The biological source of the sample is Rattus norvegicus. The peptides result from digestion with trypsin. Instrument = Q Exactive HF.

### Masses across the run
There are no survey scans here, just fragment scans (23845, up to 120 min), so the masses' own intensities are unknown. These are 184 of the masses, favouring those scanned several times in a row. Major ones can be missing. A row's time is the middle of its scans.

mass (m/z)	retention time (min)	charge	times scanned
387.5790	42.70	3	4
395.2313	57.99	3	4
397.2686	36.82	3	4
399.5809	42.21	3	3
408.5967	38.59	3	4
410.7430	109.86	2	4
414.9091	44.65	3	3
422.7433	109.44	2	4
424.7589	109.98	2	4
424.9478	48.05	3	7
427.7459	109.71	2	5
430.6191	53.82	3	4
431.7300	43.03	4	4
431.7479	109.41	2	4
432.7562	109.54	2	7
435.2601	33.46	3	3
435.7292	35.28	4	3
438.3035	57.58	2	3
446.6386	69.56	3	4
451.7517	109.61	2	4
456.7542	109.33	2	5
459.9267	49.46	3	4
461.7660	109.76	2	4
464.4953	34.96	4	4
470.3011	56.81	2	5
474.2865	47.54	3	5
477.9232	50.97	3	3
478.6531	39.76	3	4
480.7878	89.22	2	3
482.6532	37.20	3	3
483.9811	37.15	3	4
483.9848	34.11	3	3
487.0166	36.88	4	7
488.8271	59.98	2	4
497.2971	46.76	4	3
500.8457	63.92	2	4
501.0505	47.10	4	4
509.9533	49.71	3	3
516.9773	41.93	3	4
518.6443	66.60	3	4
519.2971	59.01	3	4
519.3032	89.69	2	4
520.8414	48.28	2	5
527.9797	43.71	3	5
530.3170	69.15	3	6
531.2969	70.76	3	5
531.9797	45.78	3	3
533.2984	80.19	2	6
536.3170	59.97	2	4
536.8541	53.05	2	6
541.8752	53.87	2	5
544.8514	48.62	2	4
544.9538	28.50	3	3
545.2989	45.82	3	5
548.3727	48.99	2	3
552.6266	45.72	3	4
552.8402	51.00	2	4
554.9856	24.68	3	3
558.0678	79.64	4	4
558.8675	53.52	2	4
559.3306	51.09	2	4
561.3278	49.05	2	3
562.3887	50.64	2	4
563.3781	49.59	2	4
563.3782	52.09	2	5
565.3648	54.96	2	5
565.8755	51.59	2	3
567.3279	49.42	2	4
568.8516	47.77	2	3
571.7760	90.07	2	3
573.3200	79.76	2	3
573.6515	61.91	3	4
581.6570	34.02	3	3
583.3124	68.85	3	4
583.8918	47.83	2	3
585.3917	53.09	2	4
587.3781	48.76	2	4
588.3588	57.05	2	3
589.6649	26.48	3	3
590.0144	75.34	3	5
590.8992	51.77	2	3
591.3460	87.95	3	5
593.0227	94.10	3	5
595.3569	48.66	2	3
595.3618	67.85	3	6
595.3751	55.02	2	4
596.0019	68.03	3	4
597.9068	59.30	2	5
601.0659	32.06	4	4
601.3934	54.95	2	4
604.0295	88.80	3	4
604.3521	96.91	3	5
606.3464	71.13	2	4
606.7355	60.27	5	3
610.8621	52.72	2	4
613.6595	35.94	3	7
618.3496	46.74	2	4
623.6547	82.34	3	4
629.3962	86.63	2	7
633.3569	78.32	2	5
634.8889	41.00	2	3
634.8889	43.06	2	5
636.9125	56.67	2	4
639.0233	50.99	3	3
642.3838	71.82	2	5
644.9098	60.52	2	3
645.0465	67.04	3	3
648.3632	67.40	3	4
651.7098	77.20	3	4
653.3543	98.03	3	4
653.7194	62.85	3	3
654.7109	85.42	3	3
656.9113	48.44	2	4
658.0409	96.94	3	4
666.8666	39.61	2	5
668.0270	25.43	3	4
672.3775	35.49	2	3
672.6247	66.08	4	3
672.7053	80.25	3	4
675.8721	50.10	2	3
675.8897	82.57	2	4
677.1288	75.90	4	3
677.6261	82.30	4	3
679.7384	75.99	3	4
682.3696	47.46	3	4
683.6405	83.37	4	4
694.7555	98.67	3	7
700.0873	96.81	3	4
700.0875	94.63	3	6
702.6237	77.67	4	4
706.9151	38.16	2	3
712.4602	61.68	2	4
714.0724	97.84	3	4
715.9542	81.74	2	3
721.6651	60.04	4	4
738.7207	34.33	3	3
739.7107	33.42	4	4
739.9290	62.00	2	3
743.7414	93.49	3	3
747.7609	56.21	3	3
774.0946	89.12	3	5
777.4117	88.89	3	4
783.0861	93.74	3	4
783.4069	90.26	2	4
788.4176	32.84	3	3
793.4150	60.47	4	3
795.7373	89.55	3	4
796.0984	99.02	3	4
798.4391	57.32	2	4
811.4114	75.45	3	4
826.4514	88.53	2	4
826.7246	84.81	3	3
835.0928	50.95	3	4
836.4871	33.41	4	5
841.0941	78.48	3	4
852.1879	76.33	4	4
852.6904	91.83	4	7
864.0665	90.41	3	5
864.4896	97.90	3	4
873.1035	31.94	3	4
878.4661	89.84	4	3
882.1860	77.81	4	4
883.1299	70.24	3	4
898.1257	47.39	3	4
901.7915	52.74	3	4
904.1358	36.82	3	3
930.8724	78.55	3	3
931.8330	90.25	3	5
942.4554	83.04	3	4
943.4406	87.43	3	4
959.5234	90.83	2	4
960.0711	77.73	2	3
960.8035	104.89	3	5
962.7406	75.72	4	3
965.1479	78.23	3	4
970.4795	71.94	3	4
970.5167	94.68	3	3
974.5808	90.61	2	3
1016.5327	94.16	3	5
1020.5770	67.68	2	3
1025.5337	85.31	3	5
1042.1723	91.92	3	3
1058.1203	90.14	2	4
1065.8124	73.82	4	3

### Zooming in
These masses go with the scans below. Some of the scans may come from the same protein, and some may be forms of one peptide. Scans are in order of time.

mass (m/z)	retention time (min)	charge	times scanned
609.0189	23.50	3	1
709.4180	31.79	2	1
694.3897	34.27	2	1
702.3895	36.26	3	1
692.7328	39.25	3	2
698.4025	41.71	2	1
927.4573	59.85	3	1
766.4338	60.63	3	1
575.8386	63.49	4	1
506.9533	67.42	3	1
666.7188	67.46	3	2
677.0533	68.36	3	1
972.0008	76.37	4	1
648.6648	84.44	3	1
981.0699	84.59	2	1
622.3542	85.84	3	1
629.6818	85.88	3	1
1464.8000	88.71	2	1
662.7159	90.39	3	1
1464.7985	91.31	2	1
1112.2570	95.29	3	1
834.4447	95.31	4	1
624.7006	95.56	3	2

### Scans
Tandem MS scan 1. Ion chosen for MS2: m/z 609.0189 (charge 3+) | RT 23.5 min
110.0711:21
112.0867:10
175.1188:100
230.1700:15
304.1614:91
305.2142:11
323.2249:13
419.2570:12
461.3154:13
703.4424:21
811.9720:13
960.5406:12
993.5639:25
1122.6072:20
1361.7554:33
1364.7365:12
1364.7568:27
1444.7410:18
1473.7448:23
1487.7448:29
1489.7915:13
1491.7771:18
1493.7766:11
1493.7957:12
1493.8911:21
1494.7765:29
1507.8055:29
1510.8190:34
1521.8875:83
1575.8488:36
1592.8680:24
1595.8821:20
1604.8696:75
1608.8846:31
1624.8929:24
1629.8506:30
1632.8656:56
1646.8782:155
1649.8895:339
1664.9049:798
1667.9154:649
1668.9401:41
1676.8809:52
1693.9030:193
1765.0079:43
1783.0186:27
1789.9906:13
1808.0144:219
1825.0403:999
Peak assignments: y1 +R (175.12), y2 +E (304.16), y5 +QK[TMTpro]E (993.56), y6 +E (1122.61), y8 +IE (1364.74), b1 +[TMTpro]-R (461.32), b3 +IE (703.44), b5 +EQ (960.54), b7 +K[TMTpro]E (1521.89), a7 (1493.89), prec (1825.04), imm. R-17 (112.09), tag ion (305.21)
Leading candidate: [TMTpro]-RIEEQK[TMTpro]EER [strong]

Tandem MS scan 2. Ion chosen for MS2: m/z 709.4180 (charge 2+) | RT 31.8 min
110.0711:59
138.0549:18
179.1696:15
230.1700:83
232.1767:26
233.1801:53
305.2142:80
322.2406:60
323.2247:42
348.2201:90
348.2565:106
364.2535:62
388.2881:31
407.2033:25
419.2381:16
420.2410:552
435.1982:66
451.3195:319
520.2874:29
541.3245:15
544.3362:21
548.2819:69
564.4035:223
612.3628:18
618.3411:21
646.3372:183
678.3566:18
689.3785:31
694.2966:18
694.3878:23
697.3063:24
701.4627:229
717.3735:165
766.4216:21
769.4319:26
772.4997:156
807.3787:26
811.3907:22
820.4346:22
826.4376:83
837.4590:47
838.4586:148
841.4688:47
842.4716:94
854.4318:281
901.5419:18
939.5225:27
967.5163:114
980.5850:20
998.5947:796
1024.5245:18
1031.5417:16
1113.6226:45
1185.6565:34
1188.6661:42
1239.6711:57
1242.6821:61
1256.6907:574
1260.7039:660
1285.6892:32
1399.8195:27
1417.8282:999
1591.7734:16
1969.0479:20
Peak assignments: y1 +K[TMTpro] (451.32), y2 +I (564.40), y3 +H (701.46), y4 +A (772.50), y5 +E (901.54), y6 +P (998.59), b1 +[TMTpro]-D (420.24), b3 +PE (646.34), b4 +A (717.37), b5 +H (854.43), b6 +I (967.52), y6-18 (980.59), a3 (618.34), a4 (689.38), a5 (826.44), a6 (939.52), prec (1417.83), internal PEAH (435.20), internal PEAHI (548.28), imm. H (110.07), tag ion (305.21)
Leading candidate: [TMTpro]-DPEAHIK[TMTpro] [very strong]

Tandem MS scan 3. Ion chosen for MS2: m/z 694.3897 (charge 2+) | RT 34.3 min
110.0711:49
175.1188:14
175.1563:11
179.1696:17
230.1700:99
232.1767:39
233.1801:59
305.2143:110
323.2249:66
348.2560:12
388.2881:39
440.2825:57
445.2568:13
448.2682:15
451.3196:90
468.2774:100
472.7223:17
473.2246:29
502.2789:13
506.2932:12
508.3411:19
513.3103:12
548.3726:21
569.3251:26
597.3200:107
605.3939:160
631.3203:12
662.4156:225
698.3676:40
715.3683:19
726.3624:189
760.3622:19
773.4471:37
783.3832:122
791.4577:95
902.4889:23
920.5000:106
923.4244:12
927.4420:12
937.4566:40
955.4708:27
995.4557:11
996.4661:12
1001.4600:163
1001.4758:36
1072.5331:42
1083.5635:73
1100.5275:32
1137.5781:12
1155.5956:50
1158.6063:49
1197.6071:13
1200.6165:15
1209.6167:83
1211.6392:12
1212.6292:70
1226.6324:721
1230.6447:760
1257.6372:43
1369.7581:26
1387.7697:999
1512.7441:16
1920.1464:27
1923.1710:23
Peak assignments: y1 +K[TMTpro] (451.32), y2 +G (508.34), y3 +P (605.39), y4 +G (662.42), y5 +E (791.46), y6 +E (920.50), b1 +[TMTpro]-Y (468.28), b2 +E (597.32), b3 +E (726.36), b4 +G (783.38), b6 +PG (937.46), y5-18 (773.45), y6-18 (902.49), a1 (440.28), a2 (569.33), a3 (698.37), prec (1387.77), tag ion (305.21)
Leading candidate: [TMTpro]-YEEGPGK[TMTpro] [very strong]

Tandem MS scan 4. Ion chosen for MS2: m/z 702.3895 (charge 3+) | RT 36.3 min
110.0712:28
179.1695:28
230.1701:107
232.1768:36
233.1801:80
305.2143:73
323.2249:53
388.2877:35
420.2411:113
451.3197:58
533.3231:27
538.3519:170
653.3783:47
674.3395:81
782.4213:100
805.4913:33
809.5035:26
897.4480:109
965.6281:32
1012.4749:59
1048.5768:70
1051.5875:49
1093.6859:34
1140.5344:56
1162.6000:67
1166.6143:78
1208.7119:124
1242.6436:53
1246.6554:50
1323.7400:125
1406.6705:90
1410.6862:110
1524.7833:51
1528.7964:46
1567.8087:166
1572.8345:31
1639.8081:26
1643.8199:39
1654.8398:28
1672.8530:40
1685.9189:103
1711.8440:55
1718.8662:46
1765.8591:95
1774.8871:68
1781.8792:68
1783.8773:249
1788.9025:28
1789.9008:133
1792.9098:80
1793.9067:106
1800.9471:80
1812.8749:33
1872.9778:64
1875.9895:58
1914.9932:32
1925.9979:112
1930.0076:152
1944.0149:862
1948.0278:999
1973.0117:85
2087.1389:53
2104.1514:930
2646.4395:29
Peak assignments: y1 +K[TMTpro] (451.32), y2 +S (538.35), y3 +D (653.38), y4 +E (782.42), y5 +D (897.45), y6 +D (1012.47), y7 +Q (1140.53), y8 +K[TMTpro] (1572.83), y9 +L (1685.92), b1 +[TMTpro]-D (420.24), b2 +L (533.32), b3 +K[TMTpro] (965.63), b4 +Q (1093.69), b5 +D (1208.71), b6 +D (1323.74), b8 +ED (1567.81), b9 +S (1654.84), tag ion (305.21)
Leading candidate: [TMTpro]-DLK[TMTpro]QDDEDSK[TMTpro] [very strong]

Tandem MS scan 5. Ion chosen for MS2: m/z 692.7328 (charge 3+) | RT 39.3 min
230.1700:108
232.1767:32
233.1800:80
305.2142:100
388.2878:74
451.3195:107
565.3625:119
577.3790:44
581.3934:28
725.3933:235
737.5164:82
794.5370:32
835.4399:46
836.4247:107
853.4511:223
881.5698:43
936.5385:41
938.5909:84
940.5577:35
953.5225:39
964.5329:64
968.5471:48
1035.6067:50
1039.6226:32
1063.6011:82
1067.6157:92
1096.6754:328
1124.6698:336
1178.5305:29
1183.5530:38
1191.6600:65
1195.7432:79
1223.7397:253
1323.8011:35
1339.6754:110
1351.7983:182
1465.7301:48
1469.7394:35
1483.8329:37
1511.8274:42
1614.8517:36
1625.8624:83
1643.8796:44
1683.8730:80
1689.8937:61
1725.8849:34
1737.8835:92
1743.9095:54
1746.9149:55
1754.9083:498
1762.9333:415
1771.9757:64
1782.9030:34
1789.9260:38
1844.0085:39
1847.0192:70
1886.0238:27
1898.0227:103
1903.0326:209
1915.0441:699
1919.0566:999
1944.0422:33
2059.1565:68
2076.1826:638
Peak assignments: y1 +K[TMTpro] (451.32), y2 +N (565.36), y3 +C[Carbamidomethyl] (725.39), y4 +Q (853.45), y9 (1339.68), b1 +[TMTpro]-K[TMTpro] (737.52), b2 +G (794.54), b3 +S (881.57), b4 +G (938.59), b5 +W (1124.67), b6 +V (1223.74), b7 +Q (1351.80), b8 +C[Carbamidomethyl] (1511.83), b9 +N (1625.86), y4-18 (835.44), y4-17 (836.42), a5 (1096.68), a6 (1195.74), a7 (1323.80), a8 (1483.83), prec (2076.18), tag ion (305.21)
Leading candidate: [TMTpro]-K[TMTpro]GSGWVQC[Carbamidomethyl]NK[TMTpro] [very strong]

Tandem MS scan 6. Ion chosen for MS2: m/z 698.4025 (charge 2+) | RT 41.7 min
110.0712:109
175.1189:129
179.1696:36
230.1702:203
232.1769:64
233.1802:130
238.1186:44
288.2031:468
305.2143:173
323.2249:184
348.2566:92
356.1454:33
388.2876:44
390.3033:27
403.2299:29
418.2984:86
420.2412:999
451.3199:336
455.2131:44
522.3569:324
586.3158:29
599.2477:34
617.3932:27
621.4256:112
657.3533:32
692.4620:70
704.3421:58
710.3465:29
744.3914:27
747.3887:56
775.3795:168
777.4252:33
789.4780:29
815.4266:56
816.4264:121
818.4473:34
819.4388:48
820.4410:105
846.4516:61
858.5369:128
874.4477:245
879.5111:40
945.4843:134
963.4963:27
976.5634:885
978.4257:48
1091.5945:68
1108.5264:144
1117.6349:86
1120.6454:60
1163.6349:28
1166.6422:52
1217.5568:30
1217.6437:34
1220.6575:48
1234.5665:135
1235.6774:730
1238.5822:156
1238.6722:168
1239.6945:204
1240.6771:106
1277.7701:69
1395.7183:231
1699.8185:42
Peak assignments: y1 +K[TMTpro] (451.32), y2 +A (522.36), y5 +DLE (879.51), y6 +P (976.56), b1 +[TMTpro]-D (420.24), b5 (874.45), b6 +A (945.48), a5 (846.45), internal PDLE (455.21), tag ion (305.21)
Leading candidate: [TMTpro]-DPDLEAK[TMTpro] [moderate]
Probable second peptide in the scan: [TMTpro]-LC[Carbamidomethyl]AGASEDIR [z=2] - y1 (175.12), y2 (288.20), y3 (403.23), b5 (777.43), y9 (978.43), b8 (1108.53)

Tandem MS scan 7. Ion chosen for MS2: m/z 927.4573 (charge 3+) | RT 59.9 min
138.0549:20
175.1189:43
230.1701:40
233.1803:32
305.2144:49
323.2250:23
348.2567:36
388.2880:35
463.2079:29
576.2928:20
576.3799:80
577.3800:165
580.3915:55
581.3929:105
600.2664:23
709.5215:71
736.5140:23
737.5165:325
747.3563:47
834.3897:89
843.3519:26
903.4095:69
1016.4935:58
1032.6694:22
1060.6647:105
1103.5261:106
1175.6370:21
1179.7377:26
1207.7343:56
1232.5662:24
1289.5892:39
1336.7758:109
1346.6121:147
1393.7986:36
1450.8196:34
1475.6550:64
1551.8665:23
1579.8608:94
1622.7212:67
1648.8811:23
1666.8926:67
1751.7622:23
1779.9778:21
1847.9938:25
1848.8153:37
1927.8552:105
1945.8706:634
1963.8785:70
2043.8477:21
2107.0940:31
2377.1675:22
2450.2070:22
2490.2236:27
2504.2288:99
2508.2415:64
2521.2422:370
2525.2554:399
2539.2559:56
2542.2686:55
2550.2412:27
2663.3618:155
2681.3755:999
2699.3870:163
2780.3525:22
Peak assignments: y1 +R (175.12), y3 +C[Carbamidomethyl]Q (463.21), y4 +L (576.29), y6 +GN (747.36), y7 +S (834.39), y18 (2043.85), b1 +[TMTpro]-K[TMTpro] (737.52), b4 +PPE (1060.66), b5 +F (1207.73), b6 +E (1336.78), b7 +G (1393.80), b8 +G (1450.82), b9 +E (1579.86), b10 +S (1666.89), b11 +L (1779.98), y8-98 (903.41), y9-98 (1016.49), y10-98 (1103.53), y11-98 (1232.57), y12-98 (1289.59), y13-98 (1346.61), y14-98 (1475.66), y15-98 (1622.72), y16-98 (1751.76), y17-98 (1848.82), y18-98 (1945.87), b10-18 (1648.88), b15-98 (2107.09), a1 (709.52), a4 (1032.67), a5 (1179.74), a9 (1551.87), prec (2780.35), internal PPEFE (600.27), tag ion (305.21)
Leading candidate: [TMTpro]-K[TMTpro]PPEFEGGESLS[Phospho]SGNLC[Carbamidomethyl]QR [strong]

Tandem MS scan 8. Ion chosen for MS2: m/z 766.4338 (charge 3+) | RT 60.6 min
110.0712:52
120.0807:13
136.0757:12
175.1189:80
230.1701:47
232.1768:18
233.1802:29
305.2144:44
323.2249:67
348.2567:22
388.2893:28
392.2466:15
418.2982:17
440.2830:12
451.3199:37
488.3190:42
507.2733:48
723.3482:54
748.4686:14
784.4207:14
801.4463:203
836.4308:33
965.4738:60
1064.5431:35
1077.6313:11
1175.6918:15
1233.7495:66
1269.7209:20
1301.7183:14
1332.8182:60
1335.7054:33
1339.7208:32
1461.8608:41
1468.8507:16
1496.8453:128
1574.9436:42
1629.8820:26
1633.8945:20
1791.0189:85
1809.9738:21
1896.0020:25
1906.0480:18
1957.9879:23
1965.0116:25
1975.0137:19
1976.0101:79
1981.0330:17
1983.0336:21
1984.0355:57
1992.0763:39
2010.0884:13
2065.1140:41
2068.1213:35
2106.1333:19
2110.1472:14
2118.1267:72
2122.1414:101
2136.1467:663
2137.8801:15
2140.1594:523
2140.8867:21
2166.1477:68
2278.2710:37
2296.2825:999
Peak assignments: y1 +R (175.12), y4 +SLL (488.32), y7 +PSE (801.45), y8 +K[TMTpro] (1233.75), y9 +V (1332.82), y10 +E (1461.86), y11 +L (1574.94), y13 +SE (1791.02), y14 +D (1906.05), b1 +[TMTpro]-S (392.25), b2 +D (507.27), b4 +SE (723.35), b5 +L (836.43), b6 +E (965.47), b7 +V (1064.54), b8 +K[TMTpro] (1496.85), b11 +PSE (1809.97), b13 +SL (2010.09), y7-17 (784.42), b13-18 (1992.08), b14-17 (2106.13), a8 (1468.85), tag ion (305.21)
Leading candidate: [TMTpro]-SDSELEVK[TMTpro]PSESLLR [very strong]

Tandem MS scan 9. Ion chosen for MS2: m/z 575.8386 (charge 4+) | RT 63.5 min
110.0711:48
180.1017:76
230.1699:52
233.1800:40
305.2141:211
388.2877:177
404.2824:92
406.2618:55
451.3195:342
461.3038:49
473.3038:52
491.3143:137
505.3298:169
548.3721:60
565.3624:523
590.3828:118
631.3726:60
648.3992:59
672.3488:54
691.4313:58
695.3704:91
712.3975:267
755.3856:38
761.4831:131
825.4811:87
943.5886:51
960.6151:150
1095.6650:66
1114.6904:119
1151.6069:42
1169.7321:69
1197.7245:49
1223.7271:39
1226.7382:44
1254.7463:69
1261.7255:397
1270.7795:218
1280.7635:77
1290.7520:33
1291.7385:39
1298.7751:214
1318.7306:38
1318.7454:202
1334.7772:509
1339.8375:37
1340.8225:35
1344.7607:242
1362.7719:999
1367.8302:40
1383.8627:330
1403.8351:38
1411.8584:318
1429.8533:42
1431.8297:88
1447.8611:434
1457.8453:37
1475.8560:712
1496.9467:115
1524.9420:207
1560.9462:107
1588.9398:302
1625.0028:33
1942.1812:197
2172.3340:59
Peak assignments: y1 +K[TMTpro] (451.32), y2 +N (565.36), y3 +M[Oxidation] (712.40), y4 +L (825.48), b1 +[TMTpro]-V (404.28), b2 +S (491.31), b3 +V (590.38), b4 +T (691.43), b6 +IR (960.62), b8 +PG (1114.69), b9 +M[Oxidation] (1261.73), b10 +T (1362.77), b11 +L (1475.86), b12 +L (1588.94), y3-64 (648.40), y3-17 (695.37), y4-64 (761.48), b2-18 (473.30), b6-17 (943.59), b9-64 (1197.72), b10-64 (1298.78), b10-18 (1344.76), b11-64 (1411.86), b11-18 (1457.85), b12-64 (1524.94), a10 (1334.78), a11 (1447.86), a12 (1560.95), tag ion (305.21)
Leading candidate: [TMTpro]-VSVTIRPGM[Oxidation]TLLM[Oxidation]NK[TMTpro] [very strong]

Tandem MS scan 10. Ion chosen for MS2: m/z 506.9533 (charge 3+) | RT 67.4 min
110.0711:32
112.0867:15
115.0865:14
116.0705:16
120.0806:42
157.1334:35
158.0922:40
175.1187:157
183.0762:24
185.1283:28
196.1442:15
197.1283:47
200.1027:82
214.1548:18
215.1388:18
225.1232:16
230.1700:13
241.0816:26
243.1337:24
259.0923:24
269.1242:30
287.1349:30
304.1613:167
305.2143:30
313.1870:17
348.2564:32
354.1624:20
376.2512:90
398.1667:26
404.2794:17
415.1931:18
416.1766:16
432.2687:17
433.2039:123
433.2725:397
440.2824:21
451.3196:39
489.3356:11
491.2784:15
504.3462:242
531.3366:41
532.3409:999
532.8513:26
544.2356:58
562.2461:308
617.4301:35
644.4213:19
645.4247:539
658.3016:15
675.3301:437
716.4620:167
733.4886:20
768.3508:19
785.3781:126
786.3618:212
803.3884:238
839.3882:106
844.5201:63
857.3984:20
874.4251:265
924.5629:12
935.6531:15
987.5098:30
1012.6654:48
Peak assignments: y1 +R (175.12), y2 +E (304.16), y3 +E (433.20), y4 +E (562.25), y5 +L (675.33), y6 +Q (803.39), y7 +A (874.43), y8 +L (987.51), b1 +[TMTpro]-A (376.25), b2 +G (433.27), b3 +V (532.34), b4 +L (645.42), b5 +A (716.46), b6 +Q (844.52), y1-17 (158.09), y2-17 (287.13), y3-18 (415.19), y3-17 (416.18), y4-18 (544.24), y5-17 (658.30), y6-18 (785.38), y6-17 (786.36), y7-17 (857.40), a1 (348.26), a3 (504.35), a4 (617.43), internal LA-28 (157.13), internal LA (185.13), internal AQ (200.10), internal LE-28 (215.14), internal LE-18 (225.12), internal EE-18 (241.08), internal LE (243.13), internal EE (259.09), internal LAQ (313.19), imm. R-17 (112.09), tag ion (305.21)
Leading candidate: [TMTpro]-AGVLAQLEEER [very strong]

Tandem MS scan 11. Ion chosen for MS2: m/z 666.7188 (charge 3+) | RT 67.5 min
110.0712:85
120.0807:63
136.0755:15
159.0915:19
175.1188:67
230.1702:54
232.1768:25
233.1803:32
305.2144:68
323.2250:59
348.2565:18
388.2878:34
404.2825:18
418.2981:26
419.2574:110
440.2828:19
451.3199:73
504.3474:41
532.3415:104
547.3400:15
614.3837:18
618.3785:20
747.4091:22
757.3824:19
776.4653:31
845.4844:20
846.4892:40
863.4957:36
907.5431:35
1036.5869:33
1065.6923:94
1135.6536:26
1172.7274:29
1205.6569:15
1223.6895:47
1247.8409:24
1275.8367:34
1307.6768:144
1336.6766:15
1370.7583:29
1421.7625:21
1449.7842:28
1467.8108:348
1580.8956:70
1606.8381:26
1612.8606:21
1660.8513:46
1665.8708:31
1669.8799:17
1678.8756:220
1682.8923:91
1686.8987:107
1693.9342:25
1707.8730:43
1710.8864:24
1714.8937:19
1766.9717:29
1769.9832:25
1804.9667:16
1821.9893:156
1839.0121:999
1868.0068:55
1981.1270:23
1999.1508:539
Peak assignments: y1 +R (175.12), y4 +NK[TMTpro]W (907.54), y5 +E (1036.59), y6 +V (1135.65), b1 +[TMTpro]-N (419.26), b2 +L (532.34), b4 +PF (776.47), b5 +S (863.50), b8 +VEN (1205.66), y9-17 (1449.78), b5-18 (845.48), a2 (504.35), imm. F (120.08), imm. W (159.09), tag ion (305.21)
Leading candidate: [TMTpro]-NLPFSVENK[TMTpro]WR [strong]

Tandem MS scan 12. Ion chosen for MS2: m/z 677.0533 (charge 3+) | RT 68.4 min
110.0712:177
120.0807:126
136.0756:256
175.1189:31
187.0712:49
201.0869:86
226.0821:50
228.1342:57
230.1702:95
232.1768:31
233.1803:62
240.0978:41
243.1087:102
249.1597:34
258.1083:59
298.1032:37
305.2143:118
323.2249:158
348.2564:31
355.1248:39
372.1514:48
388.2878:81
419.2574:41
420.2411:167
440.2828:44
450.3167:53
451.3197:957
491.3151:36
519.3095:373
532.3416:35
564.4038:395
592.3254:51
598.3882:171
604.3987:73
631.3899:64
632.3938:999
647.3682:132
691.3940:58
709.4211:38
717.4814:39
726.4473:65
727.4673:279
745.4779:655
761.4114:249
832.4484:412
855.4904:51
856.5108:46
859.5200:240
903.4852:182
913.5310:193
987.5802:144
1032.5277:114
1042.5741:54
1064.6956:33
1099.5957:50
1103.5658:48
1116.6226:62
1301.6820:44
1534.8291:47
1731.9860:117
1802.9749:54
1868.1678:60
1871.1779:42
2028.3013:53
Peak assignments: y1 +K[TMTpro] (451.32), y2 +I (564.40), y3 +Y (727.47), y4 +E (856.51), y5 +G (913.53), y6 +E (1042.57), b1 +[TMTpro]-D (420.24), b2 +V (519.31), b3 +I (632.39), b4 +I (745.48), b5 +N (859.52), b6 +Q (987.58), b7 +E (1116.62), b7-17 (1099.60), a2 (491.32), a3 (604.40), a4 (717.48), internal EG (187.07), internal IN (228.13), internal QE-18 (240.10), internal NQ (243.11), internal QE (258.11), internal NQE (372.15), imm. Y (136.08), tag ion (305.21)
Leading candidate: [TMTpro]-DVIINQEGEYIK[TMTpro] [very strong]
Probable second peptide in the scan: [TMTpro]-NLDNAAEAAEQFK[TMTpro] [z=3] - b2 (532.34), y2 (598.39), b3 (647.37), y3 (726.45), b4 (761.41), b5 (832.45), y4 (855.49), b6 (903.49), b7 (1032.53), b8 (1103.57)

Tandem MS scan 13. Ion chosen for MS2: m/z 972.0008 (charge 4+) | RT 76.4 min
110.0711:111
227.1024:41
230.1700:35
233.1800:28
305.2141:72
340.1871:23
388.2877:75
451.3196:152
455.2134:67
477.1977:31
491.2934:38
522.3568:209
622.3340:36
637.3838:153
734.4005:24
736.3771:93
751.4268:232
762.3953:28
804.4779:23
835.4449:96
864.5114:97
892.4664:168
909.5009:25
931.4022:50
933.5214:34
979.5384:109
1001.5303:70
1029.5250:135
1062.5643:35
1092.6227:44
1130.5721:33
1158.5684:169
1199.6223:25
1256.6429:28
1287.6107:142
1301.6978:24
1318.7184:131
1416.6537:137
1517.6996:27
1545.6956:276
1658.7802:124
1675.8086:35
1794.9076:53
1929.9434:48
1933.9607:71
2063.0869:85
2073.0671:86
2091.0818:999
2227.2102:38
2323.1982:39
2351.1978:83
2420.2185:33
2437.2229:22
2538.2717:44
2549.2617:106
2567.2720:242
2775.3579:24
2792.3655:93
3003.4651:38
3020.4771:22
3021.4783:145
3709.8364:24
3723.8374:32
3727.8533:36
Peak assignments: y1 +K[TMTpro] (451.32), y2 +A (522.36), y3 +D (637.38), y4 +N (751.43), y5 +L (864.51), y6 +D (979.54), y7 +L (1092.62), y9 +PE (1318.72), y13 (1794.91), y14 +K[TMTpro] (2227.21), b1 +[TMTpro]-W (491.29), b2 +M (622.33), b3 +N (736.38), b4 +V (835.44), b5 +G (892.47), b6 +H (1029.53), b7 +E (1158.57), b8 +E (1287.61), b9 +E (1416.65), b10 +E (1545.70), b11 +L (1658.78), b12 +K[TMTpro] (2091.08), b14 +PY (2351.20), b16 +SE (2567.27), b20 (3021.48), y4-17 (734.40), y9-17 (1301.70), b12-18 (2073.07), b15-18 (2420.22), b16-18 (2549.26), b18-18 (2775.36), b20-18 (3003.47), a6 (1001.53), a7 (1130.57), a10 (1517.70), a12 (2063.09), a14 (2323.20), internal EP (227.10), internal PEL (340.19), internal PELD (455.21), internal PYSE (477.20), internal EELK[TMTpro] (804.48), imm. H (110.07), tag ion (305.21)
Leading candidate: [TMTpro]-WMNVGHEEEELK[TMTpro]PYSEPELDLNDAK[TMTpro] [very strong]

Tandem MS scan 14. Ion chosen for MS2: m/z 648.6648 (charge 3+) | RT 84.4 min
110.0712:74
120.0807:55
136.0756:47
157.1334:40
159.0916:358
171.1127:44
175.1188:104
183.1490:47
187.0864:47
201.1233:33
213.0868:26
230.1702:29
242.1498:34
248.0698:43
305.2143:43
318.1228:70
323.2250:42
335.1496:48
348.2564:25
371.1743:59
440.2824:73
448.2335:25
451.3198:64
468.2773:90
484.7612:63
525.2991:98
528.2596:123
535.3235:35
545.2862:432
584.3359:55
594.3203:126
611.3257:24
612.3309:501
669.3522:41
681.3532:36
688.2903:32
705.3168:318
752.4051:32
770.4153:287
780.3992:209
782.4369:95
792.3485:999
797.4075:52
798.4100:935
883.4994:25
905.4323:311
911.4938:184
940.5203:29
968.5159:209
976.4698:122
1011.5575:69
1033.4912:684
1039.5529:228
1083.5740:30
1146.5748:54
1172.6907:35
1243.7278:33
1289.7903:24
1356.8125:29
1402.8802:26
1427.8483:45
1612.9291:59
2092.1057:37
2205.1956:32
Peak assignments: y1 +R (175.12), y2 +C[Carbamidomethyl] (335.15), y3 +I (448.23), y4 +P (545.29), y5 +C[Carbamidomethyl] (705.32), y6 +S (792.35), y7 +I (905.43), y8 +A (976.47), y9 +G (1033.49), y10 +L (1146.57), b1 +[TMTpro]-Y (468.28), b2 +G (525.30), b3 +S (612.33), b4 +W (798.41), b5 +L (911.49), b6 +G (968.52), b7 +A (1039.55), y2-17 (318.12), y4-17 (528.26), y5-17 (688.29), b3-18 (594.32), b4-18 (780.40), a1 (440.28), a3 (584.34), a4 (770.42), a5 (883.50), a6 (940.52), a7 (1011.56), internal LG (171.11), internal IS (201.12), internal LGA (242.15), internal SC[Carbamidomethyl] (248.07), internal C[Carbamidomethyl]PI (371.17), imm. Y (136.08), imm. W (159.09), tag ion (305.21)
Leading candidate: [TMTpro]-YGSWLGAISC[Carbamidomethyl]PIC[Carbamidomethyl]R [very strong]

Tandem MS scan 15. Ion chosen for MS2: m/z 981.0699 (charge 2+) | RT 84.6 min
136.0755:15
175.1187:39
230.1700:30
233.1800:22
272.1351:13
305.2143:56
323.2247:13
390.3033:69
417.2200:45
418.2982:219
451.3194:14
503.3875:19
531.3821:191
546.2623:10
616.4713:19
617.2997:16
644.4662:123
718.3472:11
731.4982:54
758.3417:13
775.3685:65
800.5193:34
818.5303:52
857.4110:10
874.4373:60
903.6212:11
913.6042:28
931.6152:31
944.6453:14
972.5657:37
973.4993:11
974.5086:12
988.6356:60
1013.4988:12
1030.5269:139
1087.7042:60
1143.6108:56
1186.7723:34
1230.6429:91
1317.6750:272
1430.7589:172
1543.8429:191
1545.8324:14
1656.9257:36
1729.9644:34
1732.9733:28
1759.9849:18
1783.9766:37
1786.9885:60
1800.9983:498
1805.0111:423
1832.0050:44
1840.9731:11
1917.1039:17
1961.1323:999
Peak assignments: y1 +R (175.12), y3 +QN (417.22), y4 +E (546.26), y5 +A (617.30), y6 +T (718.35), y7 +G (775.37), y8 +V (874.44), y9 +V (973.50), y10 +G (1030.53), y11 +I (1143.61), y12 +S (1230.64), y13 +S (1317.68), y14 +I (1430.76), y15 +L (1543.84), b1 +[TMTpro]-L (418.30), b2 +L (531.38), b3 +I (644.47), b4 +S (731.50), b5 +S (818.53), b6 +I (931.62), b7 +G (988.64), b8 +V (1087.70), b9 +V (1186.77), y2-17 (272.14), y7-17 (758.34), y8-17 (857.41), y10-17 (1013.50), b5-18 (800.52), b6-18 (913.60), a1 (390.30), a2 (503.39), a3 (616.47), a6 (903.62), prec-17^2 (972.57), prec (1961.13), tag ion (305.21), y9 M+1 (974.51)
Leading candidate: [TMTpro]-LLISSIGVVGTAEQNR [very strong]

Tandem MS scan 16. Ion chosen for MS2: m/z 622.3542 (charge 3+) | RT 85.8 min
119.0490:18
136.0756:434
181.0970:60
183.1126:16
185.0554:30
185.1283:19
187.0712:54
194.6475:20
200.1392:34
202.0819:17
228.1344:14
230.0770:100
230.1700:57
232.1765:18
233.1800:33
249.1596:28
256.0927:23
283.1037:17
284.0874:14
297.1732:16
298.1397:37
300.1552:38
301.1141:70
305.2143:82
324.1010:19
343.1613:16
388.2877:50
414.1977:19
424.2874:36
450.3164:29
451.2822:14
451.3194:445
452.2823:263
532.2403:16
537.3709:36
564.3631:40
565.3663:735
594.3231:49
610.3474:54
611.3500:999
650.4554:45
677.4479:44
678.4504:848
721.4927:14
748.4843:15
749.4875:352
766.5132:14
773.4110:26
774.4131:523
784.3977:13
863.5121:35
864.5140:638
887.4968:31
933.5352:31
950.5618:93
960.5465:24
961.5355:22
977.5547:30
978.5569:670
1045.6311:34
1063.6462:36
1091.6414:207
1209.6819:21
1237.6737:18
Peak assignments: y1 +K[TMTpro] (451.32), y2 +C[Carbamidomethyl] (611.35), y3 +Y (774.41), y4 +L (887.50), b1 +[TMTpro]-F (452.28), b2 +L (565.37), b3 +L (678.45), b4 +A (749.49), b5 +D (864.51), b6 +N (978.56), b7 +L (1091.64), y2-17 (594.32), b6-18 (960.55), b6-17 (961.54), b8-17 (1237.67), a1 (424.29), a2 (537.37), a3 (650.46), a4 (721.49), a6 (950.56), a7 (1063.65), internal LA (185.13), internal AD (187.07), internal NL-28 (200.14), internal DN-28 (202.08), internal NL (228.13), internal DN (230.08), internal LAD (300.16), internal ADN (301.11), internal YC[Carbamidomethyl] (324.10), internal DNL (343.16), internal LADN (414.20), imm. Y (136.08), tag ion (305.21)
Leading candidate: [TMTpro]-FLLADNLYC[Carbamidomethyl]K[TMTpro] [very strong]

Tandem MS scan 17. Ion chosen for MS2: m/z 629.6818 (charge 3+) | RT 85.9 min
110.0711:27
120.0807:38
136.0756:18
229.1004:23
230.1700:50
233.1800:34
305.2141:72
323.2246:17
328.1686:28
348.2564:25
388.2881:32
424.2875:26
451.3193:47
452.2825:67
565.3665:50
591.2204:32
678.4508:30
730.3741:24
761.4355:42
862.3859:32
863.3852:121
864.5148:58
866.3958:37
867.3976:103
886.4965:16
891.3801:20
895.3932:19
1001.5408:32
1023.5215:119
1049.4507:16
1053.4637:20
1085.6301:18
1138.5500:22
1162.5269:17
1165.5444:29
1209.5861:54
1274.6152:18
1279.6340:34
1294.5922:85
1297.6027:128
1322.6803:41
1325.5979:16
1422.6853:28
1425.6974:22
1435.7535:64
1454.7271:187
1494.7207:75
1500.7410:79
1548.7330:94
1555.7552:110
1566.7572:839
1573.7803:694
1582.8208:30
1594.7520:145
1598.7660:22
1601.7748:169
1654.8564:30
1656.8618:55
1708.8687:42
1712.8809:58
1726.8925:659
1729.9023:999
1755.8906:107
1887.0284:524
Peak assignments: y1 +K[TMTpro] (451.32), y5 (1001.54), y6 +D[Cation:Na] (1138.55), y7 +A (1209.59), y8 +L (1322.68), y9 +L (1435.75), b1 +[TMTpro]-F (452.28), b2 +L (565.37), b3 +L (678.45), b5 +AD[Cation:Na] (886.50), a1 (424.29), prec (1887.03), imm. F (120.08), imm. Y (136.08), tag ion (305.21)
Leading candidate: [TMTpro]-FLLADNLYC[Carbamidomethyl]K[TMTpro] with a sodium ion in place of a proton (+21.982 Da); the site is not settled [weak]

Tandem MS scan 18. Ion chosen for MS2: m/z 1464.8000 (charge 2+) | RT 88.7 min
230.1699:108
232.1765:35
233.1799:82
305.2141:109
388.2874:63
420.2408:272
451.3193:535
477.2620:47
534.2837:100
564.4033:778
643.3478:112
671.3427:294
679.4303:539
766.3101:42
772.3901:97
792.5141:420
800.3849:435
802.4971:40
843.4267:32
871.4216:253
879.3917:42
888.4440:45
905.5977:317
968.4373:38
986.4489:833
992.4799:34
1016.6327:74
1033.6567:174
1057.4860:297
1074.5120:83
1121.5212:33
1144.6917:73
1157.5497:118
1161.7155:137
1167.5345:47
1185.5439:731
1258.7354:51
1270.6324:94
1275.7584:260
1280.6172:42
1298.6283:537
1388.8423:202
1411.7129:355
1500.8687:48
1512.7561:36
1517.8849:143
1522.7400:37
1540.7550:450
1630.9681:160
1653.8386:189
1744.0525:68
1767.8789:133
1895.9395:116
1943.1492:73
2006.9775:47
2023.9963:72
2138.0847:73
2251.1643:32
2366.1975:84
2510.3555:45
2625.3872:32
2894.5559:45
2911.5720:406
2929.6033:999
Peak assignments: y1 +K[TMTpro] (451.32), y2 +L (564.40), y3 +D (679.43), y4 +L (792.51), y5 +L (905.60), y6 +Q (1033.66), y7 +Q (1161.72), y8 +N (1275.76), y9 +L (1388.84), y10 +E (1517.88), y11 +L (1630.97), y12 +I (1744.05), y14 +AQ (1943.15), b1 +[TMTpro]-N[Deamidated] (420.24), b2 +G (477.26), b3 +G (534.28), b4 +H (671.34), b5 +E (800.38), b6 +A (871.42), b7 +D (986.45), b8 +A (1057.49), b9 +Q (1185.54), b10 +I (1298.63), b11 +L (1411.71), b12 +E (1540.76), b13 +L (1653.84), b14 +N (1767.88), b15 +Q (1895.94), b16 +Q (2024.00), y6-17 (1016.63), y7-17 (1144.69), y8-17 (1258.74), y10-17 (1500.87), b7-18 (968.44), b9-18 (1167.53), b10-18 (1280.62), b12-18 (1522.74), b16-17 (2006.98), a4 (643.35), a5 (772.39), a6 (843.43), a9 (1157.55), a10 (1270.63), a12 (1512.76), tag ion (305.21)
Leading candidate: [TMTpro]-N[Deamidated]GGHEADAQILELNQQLLDLK[TMTpro] [very strong]

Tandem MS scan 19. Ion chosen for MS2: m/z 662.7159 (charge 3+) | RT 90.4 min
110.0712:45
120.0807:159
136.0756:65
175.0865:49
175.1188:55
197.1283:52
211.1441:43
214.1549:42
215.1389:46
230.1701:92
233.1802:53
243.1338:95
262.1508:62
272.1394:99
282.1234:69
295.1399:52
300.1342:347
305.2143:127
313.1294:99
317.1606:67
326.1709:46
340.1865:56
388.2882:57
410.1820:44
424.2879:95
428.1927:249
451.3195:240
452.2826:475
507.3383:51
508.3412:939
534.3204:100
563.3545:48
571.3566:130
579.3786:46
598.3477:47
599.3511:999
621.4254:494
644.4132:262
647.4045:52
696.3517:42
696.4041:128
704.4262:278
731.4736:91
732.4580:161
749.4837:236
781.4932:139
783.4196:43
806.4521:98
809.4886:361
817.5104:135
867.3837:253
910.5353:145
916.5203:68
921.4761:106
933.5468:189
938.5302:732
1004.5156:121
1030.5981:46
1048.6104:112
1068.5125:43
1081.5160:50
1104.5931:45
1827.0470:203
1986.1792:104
Peak assignments: y1 +K[TMTpro] (451.32), y2 +G (508.34), y3 +I (621.43), y4 +Q (749.48), y6 +PW[Oxidation] (1048.61), b1 +[TMTpro]-F (452.28), b2 +F (599.35), b3 +P (696.40), b4 +L (809.49), b5 +E (938.53), y4-18 (731.47), y4-17 (732.46), a1 (424.29), a2 (571.36), a4 (781.49), a5 (910.54), internal PL (211.14), internal LE-28 (215.14), internal LE (243.13), internal PW[Oxidation]-28 (272.14), internal PW[Oxidation] (300.13), internal PLE (340.19), internal PW[Oxidation]Q (428.19), imm. F (120.08), tag ion (305.21)
Leading candidate: [TMTpro]-FFPLEPW[Oxidation]QIGK[TMTpro] [weak]; else [TMTpro]-FFPLEP[Oxidation]WQIGK[TMTpro] [very weak]

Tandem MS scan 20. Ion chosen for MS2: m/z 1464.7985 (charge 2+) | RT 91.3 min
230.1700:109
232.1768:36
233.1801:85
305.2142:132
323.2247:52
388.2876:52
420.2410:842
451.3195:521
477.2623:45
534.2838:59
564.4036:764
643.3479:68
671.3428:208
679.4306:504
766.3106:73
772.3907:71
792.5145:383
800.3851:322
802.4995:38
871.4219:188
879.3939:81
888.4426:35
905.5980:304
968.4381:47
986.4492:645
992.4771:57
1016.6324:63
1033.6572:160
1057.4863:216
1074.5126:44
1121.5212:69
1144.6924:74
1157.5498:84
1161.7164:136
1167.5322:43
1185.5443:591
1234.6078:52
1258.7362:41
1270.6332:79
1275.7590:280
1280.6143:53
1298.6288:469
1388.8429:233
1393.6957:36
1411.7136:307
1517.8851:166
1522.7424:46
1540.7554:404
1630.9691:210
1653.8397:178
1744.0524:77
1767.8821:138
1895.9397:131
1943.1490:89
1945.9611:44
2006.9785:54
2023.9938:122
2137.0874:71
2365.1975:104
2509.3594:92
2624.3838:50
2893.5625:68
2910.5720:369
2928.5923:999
The same precursor as scan 18, but 3 min later. Recurring here: that scan's y6, y7, y8, y9, y10, y11, y12 and y14.
Peak assignments: y1 +K[TMTpro] (451.32), y2 +L (564.40), y3 +D (679.43), y4 +L (792.51), y5 +L (905.60), y6 +Q (1033.66), y7 +Q (1161.72), y8 +N (1275.76), y9 +L (1388.84), y10 +E (1517.89), y11 +L (1630.97), y12 +I (1744.05), y14 +AQ (1943.15), y20 (2509.36), b1 +[TMTpro]-N[Deamidated] (420.24), b2 +G (477.26), b3 +G (534.28), b4 +H (671.34), b5 +E (800.39), b6 +A (871.42), b7 +D (986.45), b8 +A (1057.49), b9 +Q (1185.54), b10 +I (1298.63), b11 +L (1411.71), b12 +E (1540.76), b13 +L (1653.84), b14 +N (1767.88), b15 +Q (1895.94), b16 +Q (2023.99), b17 +L (2137.09), b19 +LD (2365.20), y6-17 (1016.63), y7-17 (1144.69), y8-17 (1258.74), b7-18 (968.44), b9-18 (1167.53), b10-18 (1280.61), b11-18 (1393.70), b12-18 (1522.74), b16-17 (2006.98), a4 (643.35), a5 (772.39), a9 (1157.55), a10 (1270.63), prec (2928.59), tag ion (305.21)
Leading candidate: [TMTpro]-N[Deamidated]GGHEADAQILELNQQLLDLK[TMTpro] [very strong]

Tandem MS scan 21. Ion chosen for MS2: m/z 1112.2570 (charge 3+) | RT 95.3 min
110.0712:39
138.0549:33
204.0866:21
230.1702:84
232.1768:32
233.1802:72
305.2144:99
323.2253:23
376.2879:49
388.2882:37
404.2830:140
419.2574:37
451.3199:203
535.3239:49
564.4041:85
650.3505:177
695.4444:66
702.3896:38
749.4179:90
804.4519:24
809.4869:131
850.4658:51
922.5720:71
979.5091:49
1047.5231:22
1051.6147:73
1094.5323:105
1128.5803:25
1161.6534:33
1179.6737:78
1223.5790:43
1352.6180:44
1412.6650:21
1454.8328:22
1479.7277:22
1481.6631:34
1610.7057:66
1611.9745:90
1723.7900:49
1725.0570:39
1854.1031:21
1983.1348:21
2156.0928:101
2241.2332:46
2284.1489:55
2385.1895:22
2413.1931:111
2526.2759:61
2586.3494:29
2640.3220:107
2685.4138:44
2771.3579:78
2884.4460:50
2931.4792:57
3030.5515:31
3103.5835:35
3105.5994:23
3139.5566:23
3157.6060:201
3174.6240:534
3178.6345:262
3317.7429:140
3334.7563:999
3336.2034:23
Peak assignments: y1 +K[TMTpro] (451.32), y2 +L (564.40), y3 +M (695.44), y4 +N (809.49), y5 +I (922.57), y6 +E (1051.61), y7 +Q (1179.67), y8 +K[TMTpro] (1611.97), y9 +I (1725.06), y10 +E (1854.10), y11 +E (1983.13), y13 +EE (2241.23), y16 +TED (2586.35), y17 +V (2685.41), y19 +MD (2931.48), b1 +[TMTpro]-V (404.28), b2 +M (535.32), b3 +D (650.35), b4 +V (749.42), b5 +T (850.47), b6 +E (979.51), b7 +D (1094.53), b8 +E (1223.58), b9 +E (1352.62), b10 +E (1481.66), b11 +E (1610.71), b12 +I (1723.79), b13 +K[TMTpro] (2156.09), b14 +Q (2284.15), b15 +E (2413.19), b16 +I (2526.28), b17 +N (2640.32), b18 +M (2771.36), b19 +L (2884.45), y7-18 (1161.65), a1 (376.29), a15 (2385.19), prec (3334.76), tag ion (305.21)
Leading candidate: [TMTpro]-VMDVTEDEEEEIK[TMTpro]QEINMLK[TMTpro] [very strong]

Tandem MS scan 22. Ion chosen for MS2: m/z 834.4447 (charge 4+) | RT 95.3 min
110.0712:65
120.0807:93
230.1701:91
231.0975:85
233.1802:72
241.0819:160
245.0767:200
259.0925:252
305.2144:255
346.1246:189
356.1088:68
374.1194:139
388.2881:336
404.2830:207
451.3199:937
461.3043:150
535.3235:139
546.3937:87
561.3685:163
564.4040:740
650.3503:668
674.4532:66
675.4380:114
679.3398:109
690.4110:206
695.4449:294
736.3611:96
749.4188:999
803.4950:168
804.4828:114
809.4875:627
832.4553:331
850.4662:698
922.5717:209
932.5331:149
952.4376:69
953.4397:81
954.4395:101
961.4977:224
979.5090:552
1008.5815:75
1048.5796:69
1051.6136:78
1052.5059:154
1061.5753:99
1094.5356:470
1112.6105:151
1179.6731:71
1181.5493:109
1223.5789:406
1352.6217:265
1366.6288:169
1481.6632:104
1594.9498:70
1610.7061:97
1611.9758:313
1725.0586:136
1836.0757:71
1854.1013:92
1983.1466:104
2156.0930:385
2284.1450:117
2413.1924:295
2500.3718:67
Same neutral mass as scan 21, in a different charge state and at about the same time. The peaks in common include scan 21's y4, y5, y6, y7, y8, y9, y10 and y11.
Peak assignments: y1 +K[TMTpro] (451.32), y2 +L (564.40), y3 +M (695.44), y4 +N (809.49), y5 +I (922.57), y6 +E (1051.61), y7 +Q (1179.67), y8 +K[TMTpro] (1611.98), y9 +I (1725.06), y10 +E (1854.10), y11 +E (1983.15), b1 +[TMTpro]-V (404.28), b2 +M (535.32), b3 +D (650.35), b4 +V (749.42), b5 +T (850.47), b6 +E (979.51), b7 +D (1094.54), b8 +E (1223.58), b9 +E (1352.62), b10 +E (1481.66), b11 +E (1610.71), b13 +IK[TMTpro] (2156.09), b14 +Q (2284.15), b15 +E (2413.19), y2-18 (546.39), y8-17 (1594.95), y10-18 (1836.08), y13-17^2 (1112.61), b5-18 (832.46), b6-18 (961.50), internal TE (231.10), internal EE-18 (241.08), internal ED (245.08), internal EE (259.09), internal TED (346.12), internal EDE-18 (356.11), internal EDE (374.12), internal K[TMTpro]Q (561.37), internal IK[TMTpro]Q (674.45), internal EIK[TMTpro] (675.44), internal K[TMTpro]QE (690.41), internal EIK[TMTpro]Q (803.50), internal EEIK[TMTpro] (804.48), tag ion (305.21)
Leading candidate: [TMTpro]-VMDVTEDEEEEIK[TMTpro]QEINMLK[TMTpro] [very strong]

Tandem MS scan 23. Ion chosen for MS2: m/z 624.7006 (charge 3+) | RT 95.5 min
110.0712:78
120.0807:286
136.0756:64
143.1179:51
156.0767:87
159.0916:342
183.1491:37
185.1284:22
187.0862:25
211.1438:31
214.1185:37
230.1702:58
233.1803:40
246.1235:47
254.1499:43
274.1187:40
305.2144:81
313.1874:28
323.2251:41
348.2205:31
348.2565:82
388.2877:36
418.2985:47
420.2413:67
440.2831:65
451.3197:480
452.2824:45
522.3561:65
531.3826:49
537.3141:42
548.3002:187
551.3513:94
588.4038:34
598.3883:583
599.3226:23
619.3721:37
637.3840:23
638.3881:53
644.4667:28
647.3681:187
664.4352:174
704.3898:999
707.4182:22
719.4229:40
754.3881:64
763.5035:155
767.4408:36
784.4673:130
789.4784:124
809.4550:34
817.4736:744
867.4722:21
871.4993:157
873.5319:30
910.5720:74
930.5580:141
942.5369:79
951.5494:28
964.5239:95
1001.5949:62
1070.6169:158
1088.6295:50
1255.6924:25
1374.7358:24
Peak assignments: y1 +K[TMTpro] (451.32), y2 +F (598.39), y3 +W (784.47), y4 +S (871.50), y5 +A (942.54), b1 +[TMTpro]-D (420.24), b2 +Q (548.30), b3 +V (647.37), b4 +G (704.39), b5 +I (817.47), b6 +L (930.56), b7 +A (1001.59), b8 +S (1088.63), y3-17 (767.44), b8-18 (1070.62), a3 (619.37), a5 (789.48), internal LA (185.13), internal SW-28 (246.12), internal SW (274.12), imm. F (120.08), imm. W (159.09), tag ion (305.21)
Leading candidate: [TMTpro]-DQVGILASWFK[TMTpro] [very strong]

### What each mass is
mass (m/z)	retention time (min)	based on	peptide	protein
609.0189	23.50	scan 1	[TMTpro]-RIEEQK[TMTpro]EER	Mink1
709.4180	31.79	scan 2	[TMTpro]-DPEAHIK[TMTpro]	Mink1
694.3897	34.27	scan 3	[TMTpro]-YEEGPGK[TMTpro]	Cox7c
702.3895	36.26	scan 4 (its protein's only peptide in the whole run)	[TMTpro]-DLK[TMTpro]QDDEDSK[TMTpro]	Pum2 (rests on one peptide)
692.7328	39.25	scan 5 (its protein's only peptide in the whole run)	[TMTpro]-K[TMTpro]GSGWVQC[Carbamidomethyl]NK[TMTpro]	Adam11 (rests on one peptide)
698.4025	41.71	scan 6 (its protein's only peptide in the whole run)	[TMTpro]-DPDLEAK[TMTpro] (uncertain)	Probable ATP-dependent RNA helicase DDX49 (A6KA65), if the peptide is right (rests on one peptide)
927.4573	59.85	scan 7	[TMTpro]-K[TMTpro]PPEFEGGESLS[Phospho]SGNLC[Carbamidomethyl]QR	Mark1
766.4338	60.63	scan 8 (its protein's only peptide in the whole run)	[TMTpro]-SDSELEVK[TMTpro]PSESLLR	Lpin2 (rests on one peptide)
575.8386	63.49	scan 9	[TMTpro]-VSVTIRPGM[Oxidation]TLLM[Oxidation]NK[TMTpro]	Ddt
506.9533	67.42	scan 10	[TMTpro]-AGVLAQLEEER	Myh14
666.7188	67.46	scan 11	[TMTpro]-NLPFSVENK[TMTpro]WR	Cox7c
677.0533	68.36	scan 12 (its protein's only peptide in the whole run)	[TMTpro]-DVIINQEGEYIK[TMTpro]	Eml4 (rests on one peptide)
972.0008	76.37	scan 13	[TMTpro]-WMNVGHEEEELK[TMTpro]PYSEPELDLNDAK[TMTpro]	Mark1
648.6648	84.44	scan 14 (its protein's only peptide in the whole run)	[TMTpro]-YGSWLGAISC[Carbamidomethyl]PIC[Carbamidomethyl]R	Rnf170 (rests on one peptide)
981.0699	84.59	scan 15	[TMTpro]-LLISSIGVVGTAEQNR	Ddt
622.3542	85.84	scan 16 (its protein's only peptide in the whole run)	[TMTpro]-FLLADNLYC[Carbamidomethyl]K[TMTpro]	Vbp1 (rests on one peptide)
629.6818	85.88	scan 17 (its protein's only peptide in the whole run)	[TMTpro]-FLLADNLYC[Carbamidomethyl]K[TMTpro] + a sodium ion in place of a proton (+21.982 Da) (site open) (only a guess)	Vbp1, if the peptide is right (rests on one peptide)
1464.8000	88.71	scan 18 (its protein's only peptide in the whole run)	[TMTpro]-N[Deamidated]GGHEADAQILELNQQLLDLK[TMTpro]	Mapre3 (rests on one peptide)
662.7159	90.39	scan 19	[TMTpro]-FFPLEPW[Oxidation]QIGK[TMTpro] (uncertain)	Ddt, if the peptide is right
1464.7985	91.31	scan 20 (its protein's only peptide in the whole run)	[TMTpro]-N[Deamidated]GGHEADAQILELNQQLLDLK[TMTpro]	Mapre3 (rests on one peptide)
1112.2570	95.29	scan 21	[TMTpro]-VMDVTEDEEEEIK[TMTpro]QEINMLK[TMTpro]	Mink1
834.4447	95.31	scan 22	[TMTpro]-VMDVTEDEEEEIK[TMTpro]QEINMLK[TMTpro]	Mink1
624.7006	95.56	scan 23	[TMTpro]-DQVGILASWFK[TMTpro]	Samd4b

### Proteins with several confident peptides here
- Scans 1, 2, 21 and 22: 3 peptides of Misshapen-like kinase 1 (Mink1, F1LP90). These scans cover residues 55-74, 382-388 and 397-405 of its 1336 residues.
- Scans 3 and 11: 2 peptides of Cytochrome c oxidase subunit 7C, mitochondrial (Cox7c, P80432). These scans cover residues 19-36 of its 63 residues.
- Scans 7 and 13: 2 peptides of Serine/threonine-protein kinase MARK1 (Mark1, O08678). These scans cover residues 310-334 and 371-389 of its 793 residues.
- Scans 9 and 15: 2 peptides of D-dopachrome decarboxylase (Ddt, P80254). These scans cover residues 38-52 and 60-75 of its 118 residues. Scan 19 may belong here too.